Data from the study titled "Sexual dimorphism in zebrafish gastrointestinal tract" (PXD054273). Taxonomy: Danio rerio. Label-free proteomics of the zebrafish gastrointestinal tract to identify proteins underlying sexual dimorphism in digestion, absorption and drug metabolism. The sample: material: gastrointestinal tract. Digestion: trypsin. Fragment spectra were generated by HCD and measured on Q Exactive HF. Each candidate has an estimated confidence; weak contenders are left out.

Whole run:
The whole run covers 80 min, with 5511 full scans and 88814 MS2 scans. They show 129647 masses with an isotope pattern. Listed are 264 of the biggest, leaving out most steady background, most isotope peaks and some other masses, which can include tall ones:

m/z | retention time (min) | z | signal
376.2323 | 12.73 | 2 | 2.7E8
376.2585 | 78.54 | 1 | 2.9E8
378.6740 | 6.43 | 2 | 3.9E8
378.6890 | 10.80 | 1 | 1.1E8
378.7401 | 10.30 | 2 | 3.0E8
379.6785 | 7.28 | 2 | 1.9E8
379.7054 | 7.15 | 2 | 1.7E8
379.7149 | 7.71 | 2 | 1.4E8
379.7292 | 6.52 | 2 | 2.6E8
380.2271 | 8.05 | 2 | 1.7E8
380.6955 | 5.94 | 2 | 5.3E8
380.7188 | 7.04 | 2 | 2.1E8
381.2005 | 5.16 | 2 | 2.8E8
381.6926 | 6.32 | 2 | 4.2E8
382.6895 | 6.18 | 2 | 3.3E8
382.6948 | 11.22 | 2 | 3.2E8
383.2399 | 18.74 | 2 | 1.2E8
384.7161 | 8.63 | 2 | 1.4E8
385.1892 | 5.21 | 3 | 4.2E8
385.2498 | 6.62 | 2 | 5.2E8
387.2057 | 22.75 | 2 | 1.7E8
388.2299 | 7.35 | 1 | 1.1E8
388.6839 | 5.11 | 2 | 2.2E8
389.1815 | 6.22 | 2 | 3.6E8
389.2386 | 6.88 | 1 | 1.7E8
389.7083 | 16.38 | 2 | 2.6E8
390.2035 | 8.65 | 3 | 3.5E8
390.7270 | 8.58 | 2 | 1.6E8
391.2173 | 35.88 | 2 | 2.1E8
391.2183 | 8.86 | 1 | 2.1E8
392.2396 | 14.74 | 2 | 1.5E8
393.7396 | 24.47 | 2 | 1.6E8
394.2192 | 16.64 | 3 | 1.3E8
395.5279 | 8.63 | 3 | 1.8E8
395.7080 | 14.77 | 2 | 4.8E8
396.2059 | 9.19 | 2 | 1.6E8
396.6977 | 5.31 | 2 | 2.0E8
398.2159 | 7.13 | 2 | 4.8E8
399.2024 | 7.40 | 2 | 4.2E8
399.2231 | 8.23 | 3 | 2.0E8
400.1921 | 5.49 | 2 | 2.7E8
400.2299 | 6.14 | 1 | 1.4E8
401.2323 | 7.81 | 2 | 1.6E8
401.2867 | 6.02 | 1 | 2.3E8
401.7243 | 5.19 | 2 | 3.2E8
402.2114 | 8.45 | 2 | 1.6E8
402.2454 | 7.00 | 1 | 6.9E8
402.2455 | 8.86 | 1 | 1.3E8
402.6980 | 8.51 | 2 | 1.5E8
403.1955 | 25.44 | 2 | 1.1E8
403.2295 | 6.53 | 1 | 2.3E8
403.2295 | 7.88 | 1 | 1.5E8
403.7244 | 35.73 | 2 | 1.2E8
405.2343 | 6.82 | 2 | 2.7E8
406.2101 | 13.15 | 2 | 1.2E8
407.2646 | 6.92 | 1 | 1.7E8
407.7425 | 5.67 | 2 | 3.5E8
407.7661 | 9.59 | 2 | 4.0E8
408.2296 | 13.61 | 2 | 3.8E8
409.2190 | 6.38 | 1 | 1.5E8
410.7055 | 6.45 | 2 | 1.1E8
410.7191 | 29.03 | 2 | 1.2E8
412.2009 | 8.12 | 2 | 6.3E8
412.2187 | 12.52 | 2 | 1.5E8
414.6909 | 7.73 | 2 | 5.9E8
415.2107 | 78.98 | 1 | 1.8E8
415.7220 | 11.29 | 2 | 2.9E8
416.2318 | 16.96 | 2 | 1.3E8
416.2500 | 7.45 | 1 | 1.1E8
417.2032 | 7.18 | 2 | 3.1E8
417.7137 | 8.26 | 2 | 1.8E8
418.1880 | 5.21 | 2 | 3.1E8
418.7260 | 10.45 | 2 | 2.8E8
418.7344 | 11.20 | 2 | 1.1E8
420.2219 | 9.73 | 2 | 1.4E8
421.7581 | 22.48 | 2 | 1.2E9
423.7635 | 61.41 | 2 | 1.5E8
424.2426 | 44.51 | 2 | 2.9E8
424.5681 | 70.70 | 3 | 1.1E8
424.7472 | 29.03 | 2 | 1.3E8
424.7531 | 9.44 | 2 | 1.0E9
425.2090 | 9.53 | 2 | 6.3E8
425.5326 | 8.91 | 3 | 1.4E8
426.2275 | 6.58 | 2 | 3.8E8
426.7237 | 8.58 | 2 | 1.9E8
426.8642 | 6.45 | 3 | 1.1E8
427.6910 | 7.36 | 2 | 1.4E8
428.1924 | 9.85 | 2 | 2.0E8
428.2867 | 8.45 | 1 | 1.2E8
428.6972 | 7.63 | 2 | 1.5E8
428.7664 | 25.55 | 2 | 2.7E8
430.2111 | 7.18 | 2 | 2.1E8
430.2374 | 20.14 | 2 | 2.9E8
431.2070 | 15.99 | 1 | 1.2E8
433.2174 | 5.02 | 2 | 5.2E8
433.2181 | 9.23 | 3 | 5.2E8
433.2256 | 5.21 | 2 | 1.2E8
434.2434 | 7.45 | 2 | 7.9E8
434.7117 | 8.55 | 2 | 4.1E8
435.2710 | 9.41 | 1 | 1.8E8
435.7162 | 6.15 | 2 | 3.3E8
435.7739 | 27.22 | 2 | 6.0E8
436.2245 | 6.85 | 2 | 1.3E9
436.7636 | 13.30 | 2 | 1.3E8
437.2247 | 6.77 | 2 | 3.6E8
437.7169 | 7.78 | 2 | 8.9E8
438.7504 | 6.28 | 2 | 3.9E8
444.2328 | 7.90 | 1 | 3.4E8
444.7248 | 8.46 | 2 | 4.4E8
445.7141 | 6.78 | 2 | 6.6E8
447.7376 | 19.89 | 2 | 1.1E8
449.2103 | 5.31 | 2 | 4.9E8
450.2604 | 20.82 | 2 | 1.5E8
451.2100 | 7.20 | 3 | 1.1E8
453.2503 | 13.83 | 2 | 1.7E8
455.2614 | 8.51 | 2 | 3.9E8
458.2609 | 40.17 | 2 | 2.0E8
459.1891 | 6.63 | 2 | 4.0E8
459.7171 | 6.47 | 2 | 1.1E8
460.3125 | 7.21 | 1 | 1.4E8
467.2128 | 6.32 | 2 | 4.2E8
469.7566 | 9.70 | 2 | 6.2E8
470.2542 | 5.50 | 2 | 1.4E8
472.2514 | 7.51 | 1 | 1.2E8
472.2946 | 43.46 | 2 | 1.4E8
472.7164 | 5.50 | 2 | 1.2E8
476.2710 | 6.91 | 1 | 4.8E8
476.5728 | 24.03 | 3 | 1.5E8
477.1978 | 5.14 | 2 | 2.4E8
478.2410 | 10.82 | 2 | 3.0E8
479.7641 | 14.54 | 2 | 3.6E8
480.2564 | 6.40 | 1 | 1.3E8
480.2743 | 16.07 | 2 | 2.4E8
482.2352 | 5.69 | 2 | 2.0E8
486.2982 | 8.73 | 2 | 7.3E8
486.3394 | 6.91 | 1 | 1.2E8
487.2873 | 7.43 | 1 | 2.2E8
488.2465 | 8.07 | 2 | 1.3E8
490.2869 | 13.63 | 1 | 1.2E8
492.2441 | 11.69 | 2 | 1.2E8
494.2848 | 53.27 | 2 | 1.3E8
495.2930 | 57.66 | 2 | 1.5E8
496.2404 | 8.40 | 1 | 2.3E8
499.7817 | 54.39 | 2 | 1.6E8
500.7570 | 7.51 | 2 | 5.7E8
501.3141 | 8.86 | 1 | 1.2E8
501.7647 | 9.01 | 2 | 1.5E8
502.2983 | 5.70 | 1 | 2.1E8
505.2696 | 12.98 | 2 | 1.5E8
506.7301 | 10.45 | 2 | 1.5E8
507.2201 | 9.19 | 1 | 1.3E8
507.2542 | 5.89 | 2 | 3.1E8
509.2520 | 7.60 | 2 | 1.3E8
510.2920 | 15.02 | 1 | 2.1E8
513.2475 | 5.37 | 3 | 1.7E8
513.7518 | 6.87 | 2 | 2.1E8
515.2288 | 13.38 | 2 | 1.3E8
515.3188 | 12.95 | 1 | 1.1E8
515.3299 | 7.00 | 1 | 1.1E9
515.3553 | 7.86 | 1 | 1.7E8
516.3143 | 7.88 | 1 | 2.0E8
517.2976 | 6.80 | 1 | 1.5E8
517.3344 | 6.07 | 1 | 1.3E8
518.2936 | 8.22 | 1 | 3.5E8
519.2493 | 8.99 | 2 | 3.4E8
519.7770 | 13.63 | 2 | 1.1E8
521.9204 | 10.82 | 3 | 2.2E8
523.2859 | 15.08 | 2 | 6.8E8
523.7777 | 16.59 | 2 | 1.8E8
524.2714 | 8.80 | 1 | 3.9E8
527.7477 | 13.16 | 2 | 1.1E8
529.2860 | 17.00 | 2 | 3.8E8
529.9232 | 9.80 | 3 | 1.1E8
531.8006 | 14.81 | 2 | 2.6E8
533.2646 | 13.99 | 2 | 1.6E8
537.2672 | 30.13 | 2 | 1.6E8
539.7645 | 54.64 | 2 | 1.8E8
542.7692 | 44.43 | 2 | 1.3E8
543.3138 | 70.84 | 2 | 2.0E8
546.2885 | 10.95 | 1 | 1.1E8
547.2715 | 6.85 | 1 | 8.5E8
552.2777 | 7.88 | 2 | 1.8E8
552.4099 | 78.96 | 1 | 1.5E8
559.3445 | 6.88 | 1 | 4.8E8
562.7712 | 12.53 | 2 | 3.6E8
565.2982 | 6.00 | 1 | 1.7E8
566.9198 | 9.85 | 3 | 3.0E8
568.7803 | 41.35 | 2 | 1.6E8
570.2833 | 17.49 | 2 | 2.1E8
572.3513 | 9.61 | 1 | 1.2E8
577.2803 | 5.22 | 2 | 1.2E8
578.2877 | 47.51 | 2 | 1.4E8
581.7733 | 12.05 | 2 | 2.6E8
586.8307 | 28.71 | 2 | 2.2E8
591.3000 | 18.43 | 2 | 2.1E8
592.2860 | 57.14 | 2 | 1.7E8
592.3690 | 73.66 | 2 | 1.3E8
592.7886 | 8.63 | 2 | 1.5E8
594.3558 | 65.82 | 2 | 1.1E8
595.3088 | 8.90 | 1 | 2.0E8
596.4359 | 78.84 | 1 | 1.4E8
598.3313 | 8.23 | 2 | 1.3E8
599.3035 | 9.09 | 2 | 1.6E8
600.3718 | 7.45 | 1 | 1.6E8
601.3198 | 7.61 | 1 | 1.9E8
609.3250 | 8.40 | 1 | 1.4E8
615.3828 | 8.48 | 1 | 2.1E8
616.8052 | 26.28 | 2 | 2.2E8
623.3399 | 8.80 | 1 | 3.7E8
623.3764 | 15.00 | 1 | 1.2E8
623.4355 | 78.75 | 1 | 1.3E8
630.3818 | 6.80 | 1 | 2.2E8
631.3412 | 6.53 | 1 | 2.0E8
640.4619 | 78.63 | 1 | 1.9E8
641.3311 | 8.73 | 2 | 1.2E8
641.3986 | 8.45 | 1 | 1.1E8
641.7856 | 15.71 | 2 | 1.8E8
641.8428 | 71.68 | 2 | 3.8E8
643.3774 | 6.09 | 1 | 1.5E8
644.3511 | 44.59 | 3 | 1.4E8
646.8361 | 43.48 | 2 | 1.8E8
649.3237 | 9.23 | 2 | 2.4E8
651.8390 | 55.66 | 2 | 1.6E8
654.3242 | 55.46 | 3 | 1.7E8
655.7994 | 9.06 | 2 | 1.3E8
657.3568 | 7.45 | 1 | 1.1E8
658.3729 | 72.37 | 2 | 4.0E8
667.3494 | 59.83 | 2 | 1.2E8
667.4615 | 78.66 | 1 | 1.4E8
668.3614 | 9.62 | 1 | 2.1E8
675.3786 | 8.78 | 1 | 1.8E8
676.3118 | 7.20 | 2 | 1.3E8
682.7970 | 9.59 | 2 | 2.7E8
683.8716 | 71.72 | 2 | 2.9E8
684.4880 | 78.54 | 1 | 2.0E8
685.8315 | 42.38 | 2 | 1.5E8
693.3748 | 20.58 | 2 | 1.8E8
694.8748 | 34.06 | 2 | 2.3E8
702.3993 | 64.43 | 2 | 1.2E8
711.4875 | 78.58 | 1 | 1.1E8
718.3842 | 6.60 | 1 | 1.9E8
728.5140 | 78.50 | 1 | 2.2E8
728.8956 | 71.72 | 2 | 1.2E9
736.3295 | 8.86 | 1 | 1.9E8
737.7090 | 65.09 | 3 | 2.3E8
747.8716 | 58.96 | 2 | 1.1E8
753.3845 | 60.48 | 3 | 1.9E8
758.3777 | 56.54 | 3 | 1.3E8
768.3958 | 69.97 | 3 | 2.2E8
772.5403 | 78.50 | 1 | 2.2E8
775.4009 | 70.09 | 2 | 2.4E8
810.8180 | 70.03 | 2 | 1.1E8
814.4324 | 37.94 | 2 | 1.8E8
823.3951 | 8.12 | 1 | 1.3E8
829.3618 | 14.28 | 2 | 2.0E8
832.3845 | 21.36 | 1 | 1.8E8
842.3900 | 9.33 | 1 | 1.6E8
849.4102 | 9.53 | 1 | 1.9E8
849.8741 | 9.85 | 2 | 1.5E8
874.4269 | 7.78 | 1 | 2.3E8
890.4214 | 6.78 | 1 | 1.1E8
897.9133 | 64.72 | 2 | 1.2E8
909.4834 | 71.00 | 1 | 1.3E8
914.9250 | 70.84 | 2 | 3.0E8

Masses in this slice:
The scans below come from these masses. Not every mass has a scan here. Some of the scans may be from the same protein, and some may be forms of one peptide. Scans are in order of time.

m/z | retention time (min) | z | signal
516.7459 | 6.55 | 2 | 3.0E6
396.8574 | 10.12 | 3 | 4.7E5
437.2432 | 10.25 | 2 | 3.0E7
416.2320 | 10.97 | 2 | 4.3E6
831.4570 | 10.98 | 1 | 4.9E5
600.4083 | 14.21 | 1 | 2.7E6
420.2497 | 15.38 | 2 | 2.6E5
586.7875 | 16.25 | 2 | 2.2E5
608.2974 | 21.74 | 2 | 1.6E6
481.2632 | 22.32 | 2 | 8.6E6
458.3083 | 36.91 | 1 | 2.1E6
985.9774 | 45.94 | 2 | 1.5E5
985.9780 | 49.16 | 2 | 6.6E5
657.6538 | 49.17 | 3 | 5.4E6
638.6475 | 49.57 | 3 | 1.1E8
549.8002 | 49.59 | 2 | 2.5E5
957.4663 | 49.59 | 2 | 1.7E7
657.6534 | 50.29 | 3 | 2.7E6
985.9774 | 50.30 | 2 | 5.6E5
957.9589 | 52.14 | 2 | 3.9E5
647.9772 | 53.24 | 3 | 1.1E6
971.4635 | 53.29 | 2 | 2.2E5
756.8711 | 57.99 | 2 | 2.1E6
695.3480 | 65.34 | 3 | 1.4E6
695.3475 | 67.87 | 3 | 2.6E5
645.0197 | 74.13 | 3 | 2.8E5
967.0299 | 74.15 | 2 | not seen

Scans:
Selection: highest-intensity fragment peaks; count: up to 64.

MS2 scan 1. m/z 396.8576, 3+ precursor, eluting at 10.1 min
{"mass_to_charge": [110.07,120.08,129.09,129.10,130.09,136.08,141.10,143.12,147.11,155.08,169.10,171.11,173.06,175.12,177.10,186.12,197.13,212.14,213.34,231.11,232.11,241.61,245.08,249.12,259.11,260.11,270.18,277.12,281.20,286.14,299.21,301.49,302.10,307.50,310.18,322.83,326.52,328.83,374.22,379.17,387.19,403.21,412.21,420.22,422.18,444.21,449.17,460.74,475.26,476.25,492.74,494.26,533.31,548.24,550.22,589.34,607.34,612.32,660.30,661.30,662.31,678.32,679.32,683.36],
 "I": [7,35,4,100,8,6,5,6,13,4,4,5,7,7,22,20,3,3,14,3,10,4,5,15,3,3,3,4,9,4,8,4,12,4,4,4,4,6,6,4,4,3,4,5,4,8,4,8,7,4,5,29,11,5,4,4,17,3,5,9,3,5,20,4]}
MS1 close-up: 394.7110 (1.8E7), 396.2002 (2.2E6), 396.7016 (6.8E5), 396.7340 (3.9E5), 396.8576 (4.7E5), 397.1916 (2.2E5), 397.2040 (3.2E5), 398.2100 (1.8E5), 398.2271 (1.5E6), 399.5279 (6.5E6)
Labelled peaks: 175.12 -> y1; 374.22 -> y4; 475.26 -> y5; 612.32 -> y6; 683.36 -> y7; 444.21 -> y9^2; 492.74 -> y10^2; 328.83 -> y10^3; 412.21 -> y9-64^2; 460.74 -> y10-64^2; 177.10 -> a2; 110.07 -> imm H; 120.08 -> imm F
First choice: GFPGM[+15.9949]AHTGAAR
Estimated probability: 0.99
Protein: Peroxisomal trans-2-enoyl-CoA reductase (pecr, Q567C7)

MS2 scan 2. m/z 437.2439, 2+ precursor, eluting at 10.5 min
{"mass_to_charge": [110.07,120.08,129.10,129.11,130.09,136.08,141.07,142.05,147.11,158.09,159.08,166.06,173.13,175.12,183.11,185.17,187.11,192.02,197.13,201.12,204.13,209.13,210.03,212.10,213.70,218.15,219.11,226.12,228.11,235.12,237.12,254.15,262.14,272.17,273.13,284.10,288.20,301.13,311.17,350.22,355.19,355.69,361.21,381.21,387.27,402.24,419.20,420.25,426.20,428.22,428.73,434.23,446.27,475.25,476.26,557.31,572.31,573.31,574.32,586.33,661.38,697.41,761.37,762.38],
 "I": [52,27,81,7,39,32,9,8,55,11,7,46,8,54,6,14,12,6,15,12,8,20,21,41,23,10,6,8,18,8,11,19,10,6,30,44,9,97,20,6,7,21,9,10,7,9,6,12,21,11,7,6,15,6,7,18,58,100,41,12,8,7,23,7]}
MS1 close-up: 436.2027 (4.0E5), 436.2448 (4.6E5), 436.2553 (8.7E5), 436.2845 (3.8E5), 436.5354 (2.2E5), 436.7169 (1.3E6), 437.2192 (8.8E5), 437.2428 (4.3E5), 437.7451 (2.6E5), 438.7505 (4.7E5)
Labelled peaks: nothing assigned
First choice: not identified

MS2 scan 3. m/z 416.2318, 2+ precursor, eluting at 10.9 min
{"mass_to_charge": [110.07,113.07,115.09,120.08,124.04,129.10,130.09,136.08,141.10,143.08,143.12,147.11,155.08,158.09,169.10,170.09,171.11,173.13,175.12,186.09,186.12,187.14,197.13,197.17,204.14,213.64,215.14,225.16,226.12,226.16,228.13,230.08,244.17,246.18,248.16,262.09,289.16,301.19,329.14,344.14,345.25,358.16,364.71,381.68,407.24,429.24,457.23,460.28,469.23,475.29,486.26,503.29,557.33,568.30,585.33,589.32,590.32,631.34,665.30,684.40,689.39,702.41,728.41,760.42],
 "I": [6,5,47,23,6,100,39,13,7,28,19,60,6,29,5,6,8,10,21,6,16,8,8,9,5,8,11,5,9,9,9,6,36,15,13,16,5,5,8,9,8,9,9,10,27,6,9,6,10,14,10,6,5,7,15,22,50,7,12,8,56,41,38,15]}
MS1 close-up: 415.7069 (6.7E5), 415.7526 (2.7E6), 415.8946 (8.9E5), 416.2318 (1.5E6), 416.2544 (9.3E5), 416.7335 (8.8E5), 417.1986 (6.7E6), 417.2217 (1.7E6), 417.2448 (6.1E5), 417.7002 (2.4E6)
Labelled peaks: 147.11 -> y1; 248.16 -> y2; 475.29 -> y4; 590.32 -> y5; 689.39 -> y6; 760.42 -> y7; 143.08 -> b2; 129.10 -> y1-18; 130.09 -> y1-17; 115.09 -> a2; 329.14 -> VDN internal
First choice: AAVDNLTK
Estimated probability: 0.99
Protein: Peroxisomal trans-2-enoyl-CoA reductase (pecr, Q567C7)

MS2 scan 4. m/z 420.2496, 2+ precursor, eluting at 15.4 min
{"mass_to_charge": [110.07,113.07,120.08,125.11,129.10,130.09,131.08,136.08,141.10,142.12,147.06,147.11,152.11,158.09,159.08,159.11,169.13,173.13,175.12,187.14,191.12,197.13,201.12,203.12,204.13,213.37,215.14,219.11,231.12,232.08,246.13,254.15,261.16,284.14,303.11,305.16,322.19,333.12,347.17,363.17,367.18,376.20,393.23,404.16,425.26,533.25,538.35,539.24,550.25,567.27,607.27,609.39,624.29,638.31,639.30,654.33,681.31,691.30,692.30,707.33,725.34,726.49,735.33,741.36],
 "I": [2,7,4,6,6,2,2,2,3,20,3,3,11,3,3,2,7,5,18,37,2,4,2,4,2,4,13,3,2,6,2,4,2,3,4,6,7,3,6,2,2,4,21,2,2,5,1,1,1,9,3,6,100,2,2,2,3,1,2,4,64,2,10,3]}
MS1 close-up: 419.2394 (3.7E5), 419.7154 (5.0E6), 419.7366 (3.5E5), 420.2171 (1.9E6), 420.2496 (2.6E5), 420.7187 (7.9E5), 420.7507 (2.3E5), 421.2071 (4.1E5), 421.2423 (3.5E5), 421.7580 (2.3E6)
Labelled peaks: 175.12 -> y1; 425.26 -> y3; 538.35 -> y4; 609.39 -> y5; 231.12 -> b2; 158.09 -> y1-17; 284.14 -> b3-18; 203.12 -> a2; 110.07 -> imm H
First choice: MVAIIHR
Estimated probability: 0.90
Protein: Pre-B-cell leukemia transcription factor 2 isoform X1 (pbx2, A0A8M6YV86)

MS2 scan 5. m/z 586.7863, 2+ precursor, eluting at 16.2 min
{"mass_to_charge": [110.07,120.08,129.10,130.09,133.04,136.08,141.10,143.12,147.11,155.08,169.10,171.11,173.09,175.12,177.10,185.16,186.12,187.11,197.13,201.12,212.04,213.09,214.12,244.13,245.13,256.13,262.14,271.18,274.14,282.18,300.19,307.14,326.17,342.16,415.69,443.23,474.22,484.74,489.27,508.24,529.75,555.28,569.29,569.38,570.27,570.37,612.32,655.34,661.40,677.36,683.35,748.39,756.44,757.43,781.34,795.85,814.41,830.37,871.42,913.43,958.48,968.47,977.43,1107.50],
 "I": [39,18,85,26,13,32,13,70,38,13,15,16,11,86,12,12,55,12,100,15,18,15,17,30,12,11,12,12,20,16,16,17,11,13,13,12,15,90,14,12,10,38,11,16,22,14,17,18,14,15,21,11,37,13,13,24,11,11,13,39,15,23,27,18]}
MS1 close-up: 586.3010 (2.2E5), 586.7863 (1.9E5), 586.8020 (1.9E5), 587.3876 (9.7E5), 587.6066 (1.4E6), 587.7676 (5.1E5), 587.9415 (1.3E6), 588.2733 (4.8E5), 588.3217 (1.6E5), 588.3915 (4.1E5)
Compared with scan 1, this peptide measures about 15.99 Da lighter. Recurring here: scan 1's y1, y6 and y7. Moved by the same mass, divided by the ion's charge: scan 1's y10^2 to 484.74.
Labelled peaks: 175.12 -> y1; 612.32 -> y6; 683.35 -> y7; 814.41 -> y8; 871.42 -> y9; 968.47 -> y10; 484.74 -> y10^2; 781.34 -> b8-18; 177.10 -> a2; 110.07 -> imm H; 120.08 -> imm F
First choice: GFPGMAHTGAAR
Estimated probability: 0.99
Protein: Peroxisomal trans-2-enoyl-CoA reductase (pecr, Q567C7)

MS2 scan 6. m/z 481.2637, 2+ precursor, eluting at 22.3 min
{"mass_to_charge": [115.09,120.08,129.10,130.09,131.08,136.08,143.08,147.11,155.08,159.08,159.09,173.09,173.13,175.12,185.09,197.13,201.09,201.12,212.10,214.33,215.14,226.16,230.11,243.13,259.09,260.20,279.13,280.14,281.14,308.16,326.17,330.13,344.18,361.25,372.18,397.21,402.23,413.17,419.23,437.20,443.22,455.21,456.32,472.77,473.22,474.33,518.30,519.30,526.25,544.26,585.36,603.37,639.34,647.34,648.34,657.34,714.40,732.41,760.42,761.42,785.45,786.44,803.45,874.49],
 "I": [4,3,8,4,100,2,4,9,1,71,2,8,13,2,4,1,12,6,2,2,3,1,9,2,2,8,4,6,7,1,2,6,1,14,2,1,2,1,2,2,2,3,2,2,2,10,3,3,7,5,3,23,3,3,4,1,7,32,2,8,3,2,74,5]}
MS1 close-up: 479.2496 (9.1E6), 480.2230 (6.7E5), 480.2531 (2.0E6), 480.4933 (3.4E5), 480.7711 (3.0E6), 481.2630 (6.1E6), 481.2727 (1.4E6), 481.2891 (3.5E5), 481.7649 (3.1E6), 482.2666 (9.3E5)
Labelled peaks: 147.11 -> y1; 260.20 -> y2; 361.25 -> y3; 474.33 -> y4; 603.37 -> y5; 732.41 -> y6; 803.45 -> y7; 402.23 -> y7^2; 874.49 -> y8; 159.08 -> b2; 230.11 -> b3; 129.10 -> y1-18; 130.09 -> y1-17; 456.32 -> y4-18; 585.36 -> y5-18; 714.40 -> y6-18; 785.45 -> y7-18; 212.10 -> b3-18; 131.08 -> a2; 115.09 -> AA-28 internal; 143.08 -> AA internal; 173.09 -> AE-28 internal; 197.13 -> LT-18 internal; 201.09 -> AE internal; 215.14 -> LT internal; 243.13 -> EL internal; 259.09 -> EE internal; 326.17 -> ELT-18 internal; 330.13 -> AEE internal; 344.18 -> ELT internal; 372.18 -> EEL internal; 443.22 -> AEEL internal; 473.22 -> EELT internal
First choice: SAAEELTLK
Estimated probability: 0.99
Protein: Peroxisomal trans-2-enoyl-CoA reductase (pecr, Q567C7)

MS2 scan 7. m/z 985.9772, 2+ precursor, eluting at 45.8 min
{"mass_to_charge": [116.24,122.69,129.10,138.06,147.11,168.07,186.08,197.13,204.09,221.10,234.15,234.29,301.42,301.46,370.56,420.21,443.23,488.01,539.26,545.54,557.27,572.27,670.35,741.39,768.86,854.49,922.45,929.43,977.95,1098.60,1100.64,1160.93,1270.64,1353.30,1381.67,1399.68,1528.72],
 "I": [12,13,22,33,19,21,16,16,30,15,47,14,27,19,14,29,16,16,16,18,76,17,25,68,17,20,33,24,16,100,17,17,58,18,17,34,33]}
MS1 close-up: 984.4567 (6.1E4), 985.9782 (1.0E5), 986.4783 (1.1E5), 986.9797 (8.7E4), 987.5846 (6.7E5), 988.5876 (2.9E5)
Labelled peaks: 147.11 -> y1; 234.15 -> y2; 420.21 -> y4; 557.27 -> y5; 670.35 -> y6; 741.39 -> y7; 1098.60 -> y10; 1270.64 -> y11; 1399.68 -> y12; 1528.72 -> y13; 929.43 -> y16^2; 443.23 -> b4; 572.27 -> b5; 129.10 -> y1-18; 539.26 -> y5-18; 1381.67 -> y12-18
First choice: ISNQEED[+57.0215]PFIAIHADSK
Estimated probability: 0.70
Lower-ranked matches: ISNQEE[+57.0215]DPFIAIHADSK (0.05); other (0.25)
Too few site-determining ions to place the modification firmly.
Protein: Alpha-amylase (amy2a, Q6P5J0), if the peptide is right

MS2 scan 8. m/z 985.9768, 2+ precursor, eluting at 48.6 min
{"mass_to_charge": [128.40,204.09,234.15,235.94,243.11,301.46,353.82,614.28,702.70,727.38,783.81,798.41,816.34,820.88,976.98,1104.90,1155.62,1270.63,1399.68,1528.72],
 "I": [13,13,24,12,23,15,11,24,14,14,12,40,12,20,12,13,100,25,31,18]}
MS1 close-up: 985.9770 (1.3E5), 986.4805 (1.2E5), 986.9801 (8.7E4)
Labelled peaks: 234.15 -> y2; 614.28 -> y5; 727.38 -> y6; 798.41 -> y7; 1155.62 -> y10; 1270.63 -> y11; 1399.68 -> y12; 1528.72 -> y13; 816.34 -> b7; 976.98 -> precursor-18^2; 243.11 -> NQ internal
First choice: ISNQEEDPFIAIH[+57.0215]ADSK
Estimated probability: 0.50
Lower-ranked matches: ISNQEEDPFIAIHAD[+57.0215]SK (0.25); other (0.25)
Too few site-determining ions to place the modification firmly.
Protein: Alpha-amylase (amy2a, Q6P5J0), if the peptide is right

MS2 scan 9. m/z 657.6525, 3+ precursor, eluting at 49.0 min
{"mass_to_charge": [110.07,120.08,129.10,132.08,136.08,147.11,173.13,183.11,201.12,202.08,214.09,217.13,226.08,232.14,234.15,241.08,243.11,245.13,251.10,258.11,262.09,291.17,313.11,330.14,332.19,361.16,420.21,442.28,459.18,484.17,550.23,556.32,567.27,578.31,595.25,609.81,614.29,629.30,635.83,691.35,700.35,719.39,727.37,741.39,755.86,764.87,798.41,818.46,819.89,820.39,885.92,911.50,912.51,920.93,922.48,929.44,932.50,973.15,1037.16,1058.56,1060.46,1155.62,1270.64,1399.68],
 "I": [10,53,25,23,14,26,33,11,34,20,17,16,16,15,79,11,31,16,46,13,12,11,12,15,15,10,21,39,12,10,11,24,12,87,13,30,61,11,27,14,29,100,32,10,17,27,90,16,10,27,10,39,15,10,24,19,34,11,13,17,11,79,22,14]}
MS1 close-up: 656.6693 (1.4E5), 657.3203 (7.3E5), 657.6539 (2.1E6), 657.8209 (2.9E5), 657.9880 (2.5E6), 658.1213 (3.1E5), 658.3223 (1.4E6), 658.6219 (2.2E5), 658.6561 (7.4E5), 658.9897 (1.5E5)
Labelled peaks: 147.11 -> y1; 234.15 -> y2; 420.21 -> y4; 614.29 -> y5; 727.37 -> y6; 798.41 -> y7; 911.50 -> y8; 1058.56 -> y9; 1155.62 -> y10; 578.31 -> y10^2; 1270.64 -> y11; 635.83 -> y11^2; 1399.68 -> y12; 700.35 -> y12^2; 764.87 -> y13^2; 885.92 -> y15^2; 929.44 -> y16^2; 201.12 -> b2; 1060.46 -> b9; 129.10 -> y1-18; 691.35 -> y12-18^2; 755.86 -> y13-18^2; 819.89 -> y14-18^2; 820.39 -> y14-17^2; 920.93 -> y16-17^2; 183.11 -> b2-18; 173.13 -> a2; 202.08 -> SN internal; 217.13 -> PF-28 internal; 243.11 -> NQ internal; 245.13 -> PF internal; 258.11 -> QE internal; 330.14 -> SNQ internal; 459.18 -> SNQE internal; 110.07 -> imm H; 120.08 -> imm F
First choice: ISNQEEDPFIAIH[+57.0215]ADSK
Estimated probability: 0.85
Lower-ranked matches: other (0.15)
Protein: Alpha-amylase (amy2a, Q6P5J0)

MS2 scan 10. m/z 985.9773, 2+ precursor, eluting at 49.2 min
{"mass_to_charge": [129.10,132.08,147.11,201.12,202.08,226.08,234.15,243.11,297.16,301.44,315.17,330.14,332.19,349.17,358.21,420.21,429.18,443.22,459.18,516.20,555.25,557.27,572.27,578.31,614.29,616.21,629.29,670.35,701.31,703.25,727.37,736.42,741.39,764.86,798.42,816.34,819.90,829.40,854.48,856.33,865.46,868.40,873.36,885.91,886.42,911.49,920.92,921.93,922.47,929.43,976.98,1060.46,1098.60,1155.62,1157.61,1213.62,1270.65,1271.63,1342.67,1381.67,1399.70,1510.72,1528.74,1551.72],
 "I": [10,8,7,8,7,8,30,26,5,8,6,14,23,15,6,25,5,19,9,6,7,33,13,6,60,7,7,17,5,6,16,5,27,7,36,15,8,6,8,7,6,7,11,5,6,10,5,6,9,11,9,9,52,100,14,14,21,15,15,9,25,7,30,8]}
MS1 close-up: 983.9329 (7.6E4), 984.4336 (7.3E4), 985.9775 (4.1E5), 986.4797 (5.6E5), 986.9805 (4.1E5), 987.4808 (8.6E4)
Same neutral mass as scan 9, in a different charge state and at about the same time. Shared peaks include that scan's y8, y10, y10^2, y11, y12, y13^2, y15^2 and y16^2.
Labelled peaks: 147.11 -> y1; 234.15 -> y2; 349.17 -> y3; 420.21 -> y4; 614.29 -> y5; 727.37 -> y6; 798.42 -> y7; 911.49 -> y8; 1155.62 -> y10; 578.31 -> y10^2; 1270.65 -> y11; 1399.70 -> y12; 1528.74 -> y13; 764.86 -> y13^2; 885.91 -> y15^2; 929.43 -> y16^2; 201.12 -> b2; 315.17 -> b3; 443.22 -> b4; 572.27 -> b5; 701.31 -> b6; 816.34 -> b7; 1060.46 -> b9; 1551.72 -> b13; 129.10 -> y1-18; 1381.67 -> y12-18; 1510.72 -> y13-18; 819.90 -> y14-18^2; 920.92 -> y16-17^2; 297.16 -> b3-18; 555.25 -> b5-17; 976.98 -> precursor-18^2; 202.08 -> SN internal; 243.11 -> NQ internal; 330.14 -> SNQ internal; 358.21 -> PFI internal; 459.18 -> SNQE internal; 886.42 -> y15^2 iso1
First choice: ISNQEEDPFIAIH[+57.0215]ADSK
Estimated probability: 0.55
Lower-ranked matches: ISNQEED[+57.0215]PFIAIHADSK (0.10); other (0.35)
Too few site-determining ions to place the modification firmly.
Protein: Alpha-amylase (amy2a, Q6P5J0), if the peptide is right

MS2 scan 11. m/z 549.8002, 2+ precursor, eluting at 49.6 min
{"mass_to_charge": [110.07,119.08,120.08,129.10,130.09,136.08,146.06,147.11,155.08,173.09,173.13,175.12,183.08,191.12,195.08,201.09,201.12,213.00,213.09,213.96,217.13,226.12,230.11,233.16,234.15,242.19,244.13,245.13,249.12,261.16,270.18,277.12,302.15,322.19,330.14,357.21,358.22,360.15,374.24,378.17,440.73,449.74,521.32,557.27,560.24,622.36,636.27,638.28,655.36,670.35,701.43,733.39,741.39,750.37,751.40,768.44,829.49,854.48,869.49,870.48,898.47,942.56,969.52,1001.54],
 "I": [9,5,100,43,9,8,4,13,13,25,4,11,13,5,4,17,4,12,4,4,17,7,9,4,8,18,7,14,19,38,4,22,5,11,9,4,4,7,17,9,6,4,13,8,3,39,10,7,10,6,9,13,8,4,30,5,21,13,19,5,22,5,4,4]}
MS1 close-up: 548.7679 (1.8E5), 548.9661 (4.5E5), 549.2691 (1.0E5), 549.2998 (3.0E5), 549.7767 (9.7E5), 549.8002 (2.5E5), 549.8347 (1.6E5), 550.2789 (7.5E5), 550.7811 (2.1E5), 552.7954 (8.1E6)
Labelled peaks: 147.11 -> y1; 234.15 -> y2; 557.27 -> y5; 670.35 -> y6; 741.39 -> y7; 854.48 -> y8; 1001.54 -> y9; 245.13 -> b2; 358.22 -> b3; 129.10 -> y1-18; 130.09 -> y1-17; 217.13 -> a2; 322.19 -> AIH internal; 110.07 -> imm H; 120.08 -> imm F
First choice: PFIAIHADSK
Estimated probability: 0.95
Protein: Alpha-amylase (amy2a, Q6P5J0)

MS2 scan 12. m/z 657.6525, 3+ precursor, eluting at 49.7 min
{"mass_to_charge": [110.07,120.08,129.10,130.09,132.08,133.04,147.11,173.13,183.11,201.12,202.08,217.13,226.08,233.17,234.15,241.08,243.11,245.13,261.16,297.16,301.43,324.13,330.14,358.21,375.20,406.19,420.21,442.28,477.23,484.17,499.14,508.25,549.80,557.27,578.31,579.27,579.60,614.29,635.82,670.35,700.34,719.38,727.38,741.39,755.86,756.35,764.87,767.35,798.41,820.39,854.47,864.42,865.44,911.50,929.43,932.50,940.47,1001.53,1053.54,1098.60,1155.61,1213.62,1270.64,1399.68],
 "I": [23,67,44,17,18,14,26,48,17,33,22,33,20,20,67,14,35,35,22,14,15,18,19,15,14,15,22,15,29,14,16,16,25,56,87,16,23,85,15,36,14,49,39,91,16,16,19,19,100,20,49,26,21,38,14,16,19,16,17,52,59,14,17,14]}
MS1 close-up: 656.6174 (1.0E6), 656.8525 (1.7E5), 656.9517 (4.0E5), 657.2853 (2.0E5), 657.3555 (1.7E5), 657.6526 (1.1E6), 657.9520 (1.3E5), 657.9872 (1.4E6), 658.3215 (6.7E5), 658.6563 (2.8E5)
Labelled peaks: 147.11 -> y1; 234.15 -> y2; 406.19 -> y3; 477.23 -> y4; 614.29 -> y5; 727.38 -> y6; 798.41 -> y7; 911.50 -> y8; 1155.61 -> y10; 578.31 -> y10^2; 1270.64 -> y11; 635.82 -> y11^2; 1399.68 -> y12; 700.34 -> y12^2; 764.87 -> y13^2; 929.43 -> y16^2; 201.12 -> b2; 129.10 -> y1-18; 130.09 -> y1-17; 755.86 -> y13-18^2; 756.35 -> y13-17^2; 820.39 -> y14-17^2; 183.11 -> b2-18; 297.16 -> b3-18; 173.13 -> a2; 202.08 -> SN internal; 217.13 -> PF-28 internal; 233.17 -> FI-28 internal; 243.11 -> NQ internal; 245.13 -> PF internal; 261.16 -> FI internal; 330.14 -> SNQ internal; 358.21 -> PFI internal; 110.07 -> imm H; 120.08 -> imm F
First choice: ISNQEEDPFIAIHAD[+57.0215]SK
Estimated probability: 0.30
Lower-ranked matches: ISNQEED[+57.0215]PFIAIHADSK (0.25); ISNQEEDPFIAIH[+57.0215]ADSK (0.10); ISNQEE[+57.0215]DPFIAIHADSK (0.05); other (0.30)
Too few site-determining ions to place the modification firmly.
Protein: Alpha-amylase (amy2a, Q6P5J0), if the peptide is right

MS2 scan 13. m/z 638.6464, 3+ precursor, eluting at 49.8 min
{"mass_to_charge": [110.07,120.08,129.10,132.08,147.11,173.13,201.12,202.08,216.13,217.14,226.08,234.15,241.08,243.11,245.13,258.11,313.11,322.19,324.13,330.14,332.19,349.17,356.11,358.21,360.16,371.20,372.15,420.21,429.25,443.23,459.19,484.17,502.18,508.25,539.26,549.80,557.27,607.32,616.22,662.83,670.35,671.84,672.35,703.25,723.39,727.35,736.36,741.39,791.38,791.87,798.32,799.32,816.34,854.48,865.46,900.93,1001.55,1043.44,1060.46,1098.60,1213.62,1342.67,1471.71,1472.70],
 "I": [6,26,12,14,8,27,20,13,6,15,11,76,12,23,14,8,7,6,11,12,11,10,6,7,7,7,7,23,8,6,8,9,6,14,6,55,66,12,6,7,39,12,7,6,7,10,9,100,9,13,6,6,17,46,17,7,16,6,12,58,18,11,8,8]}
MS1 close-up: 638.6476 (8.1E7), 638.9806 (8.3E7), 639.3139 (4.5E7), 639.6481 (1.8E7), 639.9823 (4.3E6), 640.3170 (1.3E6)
Relative to scan 9, the neutral mass is about 57.02 Da lighter. Recurring here: that scan's b2, b9, y1, y2 and y4. Moved by the same mass: that scan's y5 to 557.27, y6 to 670.35, y7 to 741.39, y8 to 854.48, y9 to 1001.55.
Labelled peaks: 147.11 -> y1; 234.15 -> y2; 349.17 -> y3; 420.21 -> y4; 557.27 -> y5; 670.35 -> y6; 741.39 -> y7; 371.20 -> y7^2; 854.48 -> y8; 1001.55 -> y9; 1098.60 -> y10; 549.80 -> y10^2; 1213.62 -> y11; 607.32 -> y11^2; 1342.67 -> y12; 671.84 -> y12^2; 1471.71 -> y13; 736.36 -> y13^2; 900.93 -> y16^2; 201.12 -> b2; 443.23 -> b4; 816.34 -> b7; 1060.46 -> b9; 129.10 -> y1-18; 216.13 -> y2-18; 539.26 -> y5-18; 723.39 -> y7-18; 662.83 -> y12-18^2; 727.35 -> y13-18^2; 791.38 -> y14-18^2; 791.87 -> y14-17^2; 798.32 -> b7-18; 1043.44 -> b9-17; 173.13 -> a2; 202.08 -> SN internal; 217.14 -> PF-28 internal; 243.11 -> NQ internal; 245.13 -> PF internal; 258.11 -> QE internal; 322.19 -> AIH internal; 324.13 -> HAD internal; 330.14 -> SNQ internal; 332.19 -> FIA internal; 358.21 -> PFI internal; 360.16 -> DPF internal; 372.15 -> NQE internal; 429.25 -> PFIA internal; 459.19 -> SNQE internal; 502.18 -> QEED internal; 110.07 -> imm H; 120.08 -> imm F; 1472.70 -> y13 iso1
First choice: ISNQEEDPFIAIHADSK
Estimated probability: 0.99
Protein: Alpha-amylase (amy2a, Q6P5J0)

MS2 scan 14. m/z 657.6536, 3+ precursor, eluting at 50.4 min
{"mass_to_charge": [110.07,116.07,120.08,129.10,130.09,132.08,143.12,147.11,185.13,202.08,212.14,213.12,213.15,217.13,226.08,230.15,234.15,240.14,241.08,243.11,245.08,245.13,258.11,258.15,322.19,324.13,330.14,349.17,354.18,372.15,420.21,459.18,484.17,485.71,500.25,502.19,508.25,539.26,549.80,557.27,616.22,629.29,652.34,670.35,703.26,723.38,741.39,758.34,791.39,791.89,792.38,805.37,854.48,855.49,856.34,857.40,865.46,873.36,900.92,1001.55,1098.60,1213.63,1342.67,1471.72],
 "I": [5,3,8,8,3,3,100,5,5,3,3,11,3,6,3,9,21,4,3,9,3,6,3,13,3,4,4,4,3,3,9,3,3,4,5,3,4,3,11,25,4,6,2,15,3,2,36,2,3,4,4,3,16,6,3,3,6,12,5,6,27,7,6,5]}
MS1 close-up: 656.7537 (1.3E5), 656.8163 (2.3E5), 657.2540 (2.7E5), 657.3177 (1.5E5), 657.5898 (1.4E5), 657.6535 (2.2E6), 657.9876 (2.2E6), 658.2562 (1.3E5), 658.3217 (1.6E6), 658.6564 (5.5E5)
The same precursor as scan 9. A modification may sit on another residue here, which would move the fragments between the two sites. Recurring here: that scan's y1, y2 and y4.
Labelled peaks: 147.11 -> y1; 234.15 -> y2; 349.17 -> y3; 420.21 -> y4; 557.27 -> y5; 670.35 -> y6; 741.39 -> y7; 854.48 -> y8; 1001.55 -> y9; 1098.60 -> y10; 549.80 -> y10^2; 1213.63 -> y11; 1342.67 -> y12; 1471.72 -> y13; 857.40 -> y15^2; 900.92 -> y16^2; 258.15 -> b2; 500.25 -> b4; 629.29 -> b5; 758.34 -> b6; 873.36 -> b7; 129.10 -> y1-18; 130.09 -> y1-17; 539.26 -> y5-18; 652.34 -> y6-18; 723.38 -> y7-18; 791.39 -> y14-18^2; 240.14 -> b2-18; 354.18 -> b3-18; 856.34 -> b7-17; 143.12 -> a1; 230.15 -> a2; 185.13 -> IA internal; 202.08 -> SN internal; 217.13 -> PF-28 internal; 243.11 -> NQ internal; 245.08 -> ED internal; 245.13 -> PF internal; 258.11 -> QE internal; 322.19 -> AIH internal; 324.13 -> HAD internal; 372.15 -> NQE internal; 459.18 -> SNQE internal; 110.07 -> imm H; 120.08 -> imm F; 791.89 -> y14-18^2 iso1
First choice: [+57.0215]-ISNQEEDPFIAIHADSK
Estimated probability: 0.85
Lower-ranked matches: other (0.15)
Protein: Alpha-amylase (amy2a, Q6P5J0)

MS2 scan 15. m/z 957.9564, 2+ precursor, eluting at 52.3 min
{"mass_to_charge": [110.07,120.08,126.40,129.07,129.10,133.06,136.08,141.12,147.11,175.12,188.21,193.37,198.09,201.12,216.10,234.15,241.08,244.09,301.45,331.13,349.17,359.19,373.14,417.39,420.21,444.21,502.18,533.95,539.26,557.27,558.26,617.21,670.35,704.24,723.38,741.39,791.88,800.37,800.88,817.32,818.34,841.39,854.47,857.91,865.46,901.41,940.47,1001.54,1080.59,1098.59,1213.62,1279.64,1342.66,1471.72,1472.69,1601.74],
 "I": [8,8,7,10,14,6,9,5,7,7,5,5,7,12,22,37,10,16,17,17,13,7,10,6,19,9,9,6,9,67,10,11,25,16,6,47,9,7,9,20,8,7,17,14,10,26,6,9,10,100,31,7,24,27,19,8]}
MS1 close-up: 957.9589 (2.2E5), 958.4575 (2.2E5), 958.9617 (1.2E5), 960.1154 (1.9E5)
Compared with scan 13, this peptide measures about 0.98 Da heavier. Recurring here: that scan's y6, y7, y8, y9, y10, y11, y12 and y13. Shifted by that mass, divided by the ion's charge: scan 13's b4 to 444.21, b7 to 817.32, y16^2 to 901.41.
Labelled peaks: 147.11 -> y1; 234.15 -> y2; 349.17 -> y3; 420.21 -> y4; 557.27 -> y5; 670.35 -> y6; 741.39 -> y7; 854.47 -> y8; 1001.54 -> y9; 1098.59 -> y10; 1213.62 -> y11; 1342.66 -> y12; 1471.72 -> y13; 800.37 -> y14^2; 857.91 -> y15^2; 901.41 -> y16^2; 201.12 -> b2; 444.21 -> b4; 817.32 -> b7; 841.39 -> b15^2; 129.10 -> y1-18; 539.26 -> y5-18; 723.38 -> y7-18; 1080.59 -> y10-18; 791.88 -> y14-17^2; 216.10 -> N[+0.9840]Q-28 internal; 244.09 -> N[+0.9840]Q internal; 331.13 -> SN[+0.9840]Q internal; 373.14 -> N[+0.9840]QE internal; 502.18 -> N[+0.9840]QEE internal; 110.07 -> imm H; 120.08 -> imm F; 800.88 -> y14^2 iso1
First choice: ISN[+0.9840]QEEDPFIAIHADSK
Estimated probability: 0.65
Lower-ranked matches: ISNQ[+0.9840]EEDPFIAIHADSK (0.30)
Too few site-determining ions to place the modification firmly.
Protein: Alpha-amylase (amy2a, Q6P5J0)

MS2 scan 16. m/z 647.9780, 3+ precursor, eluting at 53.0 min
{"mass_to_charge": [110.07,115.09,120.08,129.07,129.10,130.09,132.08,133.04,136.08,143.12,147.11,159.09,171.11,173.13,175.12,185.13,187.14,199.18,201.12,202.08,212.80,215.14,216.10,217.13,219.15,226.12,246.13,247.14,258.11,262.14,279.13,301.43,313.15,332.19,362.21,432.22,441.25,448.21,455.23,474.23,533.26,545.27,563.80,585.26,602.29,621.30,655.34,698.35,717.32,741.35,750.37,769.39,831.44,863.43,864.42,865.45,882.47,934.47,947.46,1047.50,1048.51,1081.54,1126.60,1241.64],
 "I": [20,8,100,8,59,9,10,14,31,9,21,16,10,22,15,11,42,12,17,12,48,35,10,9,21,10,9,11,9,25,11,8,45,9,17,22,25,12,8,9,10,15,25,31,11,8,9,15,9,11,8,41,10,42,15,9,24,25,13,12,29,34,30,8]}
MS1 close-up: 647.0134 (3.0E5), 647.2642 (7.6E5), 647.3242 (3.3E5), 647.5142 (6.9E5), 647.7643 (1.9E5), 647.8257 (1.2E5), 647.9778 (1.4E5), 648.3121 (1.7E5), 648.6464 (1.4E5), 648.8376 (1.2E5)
Relative to scan 13, this peptide measures about 27.99 Da heavier. Recurring here: that scan's b2 and y1. Shifted by that mass: that scan's y2 to 262.14, y4 to 448.21, y5 to 585.26, y6 to 698.35, y7 to 769.39.
Labelled peaks: 147.11 -> y1; 262.14 -> y2; 448.21 -> y4; 585.26 -> y5; 698.35 -> y6; 769.39 -> y7; 882.47 -> y8; 1126.60 -> y10; 563.80 -> y10^2; 1241.64 -> y11; 621.30 -> y11^2; 201.12 -> b2; 129.10 -> y1-18; 130.09 -> y1-17; 865.45 -> y8-17; 741.35 -> y13-18^2; 173.13 -> a2; 332.19 -> FIA internal; 110.07 -> imm H; 120.08 -> imm F
First choice: ISNQEEDPFIAIHADS[+27.9949]K
Estimated probability: 0.90
Protein: Alpha-amylase (amy2a, Q6P5J0)

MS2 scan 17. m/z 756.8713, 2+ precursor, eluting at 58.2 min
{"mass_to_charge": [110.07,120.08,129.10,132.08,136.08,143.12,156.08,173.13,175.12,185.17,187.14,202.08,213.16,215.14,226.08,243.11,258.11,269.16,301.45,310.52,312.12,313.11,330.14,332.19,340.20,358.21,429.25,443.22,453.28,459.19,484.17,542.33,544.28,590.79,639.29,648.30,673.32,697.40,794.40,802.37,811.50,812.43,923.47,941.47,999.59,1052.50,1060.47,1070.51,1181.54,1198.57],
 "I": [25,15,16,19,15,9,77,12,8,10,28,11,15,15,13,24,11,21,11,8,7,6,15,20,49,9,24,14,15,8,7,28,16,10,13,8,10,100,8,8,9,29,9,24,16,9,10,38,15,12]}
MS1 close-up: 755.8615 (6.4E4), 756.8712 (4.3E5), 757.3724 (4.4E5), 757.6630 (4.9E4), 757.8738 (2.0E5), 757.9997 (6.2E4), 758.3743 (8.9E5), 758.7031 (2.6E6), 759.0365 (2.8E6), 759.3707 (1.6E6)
Compared with scan 13, the neutral mass is about 401.19 Da lighter. Recurring here: scan 13's b4 and b9. Shifted by that mass: that scan's y5 to 156.08 (y1 here), y6 to 269.16 (y2 here), y7 to 340.20 (y3 here), y8 to 453.28 (y4 here), y10 to 697.40 (y6 here).
Labelled peaks: 156.08 -> y1; 269.16 -> y2; 340.20 -> y3; 453.28 -> y4; 697.40 -> y6; 812.43 -> y7; 941.47 -> y8; 1070.51 -> y9; 1198.57 -> y10; 443.22 -> b4; 1060.47 -> b9; 923.47 -> y8-18; 1052.50 -> y9-18; 1181.54 -> y10-17; 590.79 -> y10-18^2; 648.30 -> y11-17^2; 173.13 -> a2; 202.08 -> SN internal; 243.11 -> NQ internal; 258.11 -> QE internal; 330.14 -> SNQ internal; 358.21 -> PFI internal; 429.25 -> PFIA internal; 459.19 -> SNQE internal; 542.33 -> PFIAI internal; 110.07 -> imm H; 120.08 -> imm F
First choice: ISNQEEDPFIAIH
Estimated probability: 0.99
Protein: Alpha-amylase (amy2a, Q6P5J0)

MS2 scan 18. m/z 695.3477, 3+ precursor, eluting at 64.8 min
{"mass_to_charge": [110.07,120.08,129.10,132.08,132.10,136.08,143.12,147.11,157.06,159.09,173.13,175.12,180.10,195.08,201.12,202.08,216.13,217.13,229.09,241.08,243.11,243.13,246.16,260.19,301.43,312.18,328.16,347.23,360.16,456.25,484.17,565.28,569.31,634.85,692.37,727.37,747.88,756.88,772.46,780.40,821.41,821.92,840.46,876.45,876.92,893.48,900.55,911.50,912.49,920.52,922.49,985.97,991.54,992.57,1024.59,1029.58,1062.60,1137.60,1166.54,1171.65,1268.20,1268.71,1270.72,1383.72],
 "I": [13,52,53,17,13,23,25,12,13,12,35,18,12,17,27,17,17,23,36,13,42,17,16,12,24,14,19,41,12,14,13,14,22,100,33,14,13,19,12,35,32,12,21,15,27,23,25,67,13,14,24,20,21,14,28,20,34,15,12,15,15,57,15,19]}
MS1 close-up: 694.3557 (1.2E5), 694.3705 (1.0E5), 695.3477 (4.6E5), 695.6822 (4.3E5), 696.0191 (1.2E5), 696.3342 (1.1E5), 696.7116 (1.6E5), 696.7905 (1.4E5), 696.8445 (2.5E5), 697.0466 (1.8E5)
Labelled peaks: 132.10 -> y1; 260.19 -> y2; 347.23 -> y3; 727.37 -> y6; 840.46 -> y7; 911.50 -> y8; 456.25 -> y8^2; 1024.59 -> y9; 1171.65 -> y10; 1268.71 -> y11; 634.85 -> y11^2; 1383.72 -> y12; 692.37 -> y12^2; 756.88 -> y13^2; 821.41 -> y14^2; 985.97 -> y17^2; 201.12 -> b2; 893.48 -> y8-18; 747.88 -> y13-18^2; 876.92 -> y15-17^2; 173.13 -> a2; 202.08 -> SN internal; 216.13 -> SK internal; 243.11 -> NQ internal; 360.16 -> DPF internal; 110.07 -> imm H; 120.08 -> imm F
First choice: ISNQEEDPFIAIH[+57.0215]ADSKL
Estimated probability: 0.50
Lower-ranked matches: ISNQEEDPFIAIHAD[+57.0215]SKL (0.25); other (0.25)
Too few site-determining ions to place the modification firmly.
Protein: Alpha-amylase (amy2a, Q6P5J0), if the peptide is right

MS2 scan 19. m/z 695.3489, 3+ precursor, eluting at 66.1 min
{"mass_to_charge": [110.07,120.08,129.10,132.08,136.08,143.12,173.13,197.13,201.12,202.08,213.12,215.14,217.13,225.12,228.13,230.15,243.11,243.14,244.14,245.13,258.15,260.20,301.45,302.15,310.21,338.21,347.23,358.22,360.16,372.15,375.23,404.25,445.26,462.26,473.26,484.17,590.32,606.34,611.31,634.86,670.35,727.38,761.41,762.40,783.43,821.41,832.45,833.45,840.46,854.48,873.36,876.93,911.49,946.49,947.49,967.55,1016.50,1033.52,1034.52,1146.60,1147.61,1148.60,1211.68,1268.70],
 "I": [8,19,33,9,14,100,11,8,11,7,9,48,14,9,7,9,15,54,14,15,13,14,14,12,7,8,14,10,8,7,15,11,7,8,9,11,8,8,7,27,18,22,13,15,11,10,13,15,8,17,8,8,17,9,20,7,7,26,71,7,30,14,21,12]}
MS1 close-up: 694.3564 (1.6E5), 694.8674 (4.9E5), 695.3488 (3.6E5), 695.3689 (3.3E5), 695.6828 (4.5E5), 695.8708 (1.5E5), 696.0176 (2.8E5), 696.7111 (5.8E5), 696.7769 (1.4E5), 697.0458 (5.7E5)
Labelled peaks: nothing assigned
First choice: not identified

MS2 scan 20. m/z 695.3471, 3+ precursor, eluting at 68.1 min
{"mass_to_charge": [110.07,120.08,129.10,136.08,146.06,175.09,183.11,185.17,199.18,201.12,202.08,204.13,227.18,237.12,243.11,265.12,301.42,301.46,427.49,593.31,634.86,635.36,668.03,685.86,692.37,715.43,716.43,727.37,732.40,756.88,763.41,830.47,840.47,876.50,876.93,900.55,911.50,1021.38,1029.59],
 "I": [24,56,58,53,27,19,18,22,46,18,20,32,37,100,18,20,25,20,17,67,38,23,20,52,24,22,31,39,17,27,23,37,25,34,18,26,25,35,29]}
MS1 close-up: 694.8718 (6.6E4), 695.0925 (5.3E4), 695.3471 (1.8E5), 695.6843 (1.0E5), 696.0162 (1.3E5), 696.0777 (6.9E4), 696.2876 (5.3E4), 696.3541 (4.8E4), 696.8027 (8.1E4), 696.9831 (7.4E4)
Labelled peaks: 727.37 -> y6; 840.47 -> y7; 911.50 -> y8; 634.86 -> y11^2; 692.37 -> y12^2; 756.88 -> y13^2; 201.12 -> b2; 876.93 -> y15-17^2; 183.11 -> b2-18; 110.07 -> imm H; 120.08 -> imm F
First choice: ISNQEEDPFIAIH[+57.0215]ADSKL
Estimated probability: 0.20
Lower-ranked matches: ISNQEEDPFIAIHADSK[+57.0215]L (0.10); ISNQEEDPFIAIHAD[+57.0215]SKL (0.10); other (0.60)
Too few site-determining ions to place the modification firmly.
Protein: Alpha-amylase (amy2a, Q6P5J0), if the peptide is right

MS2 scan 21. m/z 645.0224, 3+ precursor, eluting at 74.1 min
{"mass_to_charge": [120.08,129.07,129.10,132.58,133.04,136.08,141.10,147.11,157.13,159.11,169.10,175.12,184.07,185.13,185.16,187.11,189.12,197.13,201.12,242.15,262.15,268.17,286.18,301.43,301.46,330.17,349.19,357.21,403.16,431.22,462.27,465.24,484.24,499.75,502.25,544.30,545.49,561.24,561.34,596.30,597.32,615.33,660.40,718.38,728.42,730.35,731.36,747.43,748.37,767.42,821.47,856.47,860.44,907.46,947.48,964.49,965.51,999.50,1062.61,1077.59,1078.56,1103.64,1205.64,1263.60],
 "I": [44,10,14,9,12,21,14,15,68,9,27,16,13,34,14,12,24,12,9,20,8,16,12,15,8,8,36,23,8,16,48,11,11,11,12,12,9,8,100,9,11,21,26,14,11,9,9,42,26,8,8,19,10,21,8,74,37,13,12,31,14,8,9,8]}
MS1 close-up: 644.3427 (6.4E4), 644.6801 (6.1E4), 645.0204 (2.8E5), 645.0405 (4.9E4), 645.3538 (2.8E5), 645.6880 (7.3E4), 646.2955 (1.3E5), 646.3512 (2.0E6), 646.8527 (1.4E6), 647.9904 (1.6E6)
Labelled peaks: 175.12 -> y1; 262.15 -> y2; 349.19 -> y3; 462.27 -> y4; 561.34 -> y5; 660.40 -> y6; 747.43 -> y7; 907.46 -> y8; 964.49 -> y9; 1077.59 -> y10; 1205.64 -> y11; 185.13 -> b2; 286.18 -> b3; 502.25 -> b5; 615.33 -> b6; 728.42 -> b7; 856.47 -> b8; 544.30 -> y5-17; 947.48 -> y9-17; 268.17 -> b3-18; 484.24 -> b5-18; 597.32 -> b6-18; 157.13 -> a2; 159.11 -> SV-28 internal; 169.10 -> SV-18 internal; 187.11 -> SV internal; 201.12 -> IS internal; 242.15 -> LQ internal; 133.04 -> imm C(cam)
First choice: AITSELLQLGC[+57.0215]SVVISSR
Estimated probability: 0.90
Protein: Peroxisomal trans-2-enoyl-CoA reductase (pecr, Q567C7)

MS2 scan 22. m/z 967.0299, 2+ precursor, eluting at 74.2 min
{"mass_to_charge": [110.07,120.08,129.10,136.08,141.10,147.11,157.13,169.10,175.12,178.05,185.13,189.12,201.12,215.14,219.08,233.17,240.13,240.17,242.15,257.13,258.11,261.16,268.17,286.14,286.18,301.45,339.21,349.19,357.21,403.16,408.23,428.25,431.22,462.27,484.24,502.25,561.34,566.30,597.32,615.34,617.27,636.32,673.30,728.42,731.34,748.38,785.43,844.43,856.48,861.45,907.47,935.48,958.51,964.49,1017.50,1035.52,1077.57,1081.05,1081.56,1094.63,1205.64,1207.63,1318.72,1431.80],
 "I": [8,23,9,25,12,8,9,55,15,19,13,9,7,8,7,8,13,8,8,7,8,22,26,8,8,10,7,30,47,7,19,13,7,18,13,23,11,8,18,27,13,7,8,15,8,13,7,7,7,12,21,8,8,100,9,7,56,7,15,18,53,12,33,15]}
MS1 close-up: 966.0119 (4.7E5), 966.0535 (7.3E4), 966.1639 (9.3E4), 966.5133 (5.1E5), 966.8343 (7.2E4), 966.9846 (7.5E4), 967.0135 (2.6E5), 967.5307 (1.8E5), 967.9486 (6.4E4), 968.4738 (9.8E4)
Same neutral mass as scan 21, at another charge and at about the same time. Recurring here: that scan's y1, y3, y4, y5, y8, y9, y10 and y11.
Labelled peaks: 175.12 -> y1; 349.19 -> y3; 462.27 -> y4; 561.34 -> y5; 907.47 -> y8; 964.49 -> y9; 1077.57 -> y10; 1205.64 -> y11; 1318.72 -> y12; 1431.80 -> y13; 185.13 -> b2; 286.18 -> b3; 502.25 -> b5; 615.34 -> b6; 728.42 -> b7; 856.48 -> b8; 268.17 -> b3-18; 484.24 -> b5-18; 597.32 -> b6-18; 157.13 -> a2; 958.51 -> precursor-17^2; 201.12 -> IS internal; 215.14 -> IT internal; 242.15 -> LQ internal; 431.22 -> ITSE internal
First choice: AITSELLQLGC[+57.0215]SVVISSR
Estimated probability: 0.90
Protein: Peroxisomal trans-2-enoyl-CoA reductase (pecr, Q567C7)

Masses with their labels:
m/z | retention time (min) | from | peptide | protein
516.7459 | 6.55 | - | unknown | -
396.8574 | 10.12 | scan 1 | GFPGM[+15.9949]AHTGAAR | pecr
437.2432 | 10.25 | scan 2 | unknown | -
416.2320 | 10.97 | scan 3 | AAVDNLTK | pecr
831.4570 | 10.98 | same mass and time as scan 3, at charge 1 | AAVDNLTK | pecr
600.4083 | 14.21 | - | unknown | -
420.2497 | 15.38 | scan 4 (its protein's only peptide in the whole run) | MVAIIHR | pbx2 (rests on one peptide)
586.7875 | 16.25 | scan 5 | GFPGMAHTGAAR | pecr
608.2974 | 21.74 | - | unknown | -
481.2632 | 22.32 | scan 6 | SAAEELTLK | pecr
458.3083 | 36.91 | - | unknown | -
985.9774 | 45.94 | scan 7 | ISNQEED[+57.0215]PFIAIHADSK (uncertain) | amy2a, if the peptide is right
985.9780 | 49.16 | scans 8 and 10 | ISNQEEDPFIAIH[+57.0215]ADSK (uncertain) | amy2a, if the peptide is right
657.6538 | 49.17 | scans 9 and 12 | ISNQEEDPFIAIH[+57.0215]ADSK | amy2a
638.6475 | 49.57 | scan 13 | ISNQEEDPFIAIHADSK | amy2a
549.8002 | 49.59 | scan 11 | PFIAIHADSK | amy2a
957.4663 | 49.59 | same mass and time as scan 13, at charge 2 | ISNQEEDPFIAIHADSK | amy2a
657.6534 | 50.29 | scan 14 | [+57.0215]-ISNQEEDPFIAIHADSK | amy2a
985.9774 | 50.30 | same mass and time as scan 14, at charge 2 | [+57.0215]-ISNQEEDPFIAIHADSK | amy2a
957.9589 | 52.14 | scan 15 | ISN[+0.9840]QEEDPFIAIHADSK (site uncertain) | amy2a
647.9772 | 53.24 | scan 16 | ISNQEEDPFIAIHADS[+27.9949]K | amy2a
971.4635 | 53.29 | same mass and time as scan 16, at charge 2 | ISNQEEDPFIAIHADS[+27.9949]K | amy2a
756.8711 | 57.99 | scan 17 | ISNQEEDPFIAIH | amy2a
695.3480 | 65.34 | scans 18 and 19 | ISNQEEDPFIAIH[+57.0215]ADSKL (only a guess) | amy2a, if the peptide is right
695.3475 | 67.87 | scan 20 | ISNQEEDPFIAIH[+57.0215]ADSKL (only a guess) | amy2a, if the peptide is right
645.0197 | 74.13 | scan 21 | AITSELLQLGC[+57.0215]SVVISSR | pecr
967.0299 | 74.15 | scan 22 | AITSELLQLGC[+57.0215]SVVISSR | pecr

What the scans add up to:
- Scans 1, 3, 5, 6, 21 and 22: 4 peptides of Peroxisomal trans-2-enoyl-CoA reductase (pecr, Q567C7). These scans cover residues 29-46, 53-61 and 160-179 of its 299 residues.
- Scans 9, 11, 13, 14, 15, 16 and 17: 3 peptides of Alpha-amylase (amy2a, Q6P5J0). These scans cover residues 495-511 of its 512 residues. Scans 7, 8, 10, 12, 18 and 20 may belong here too.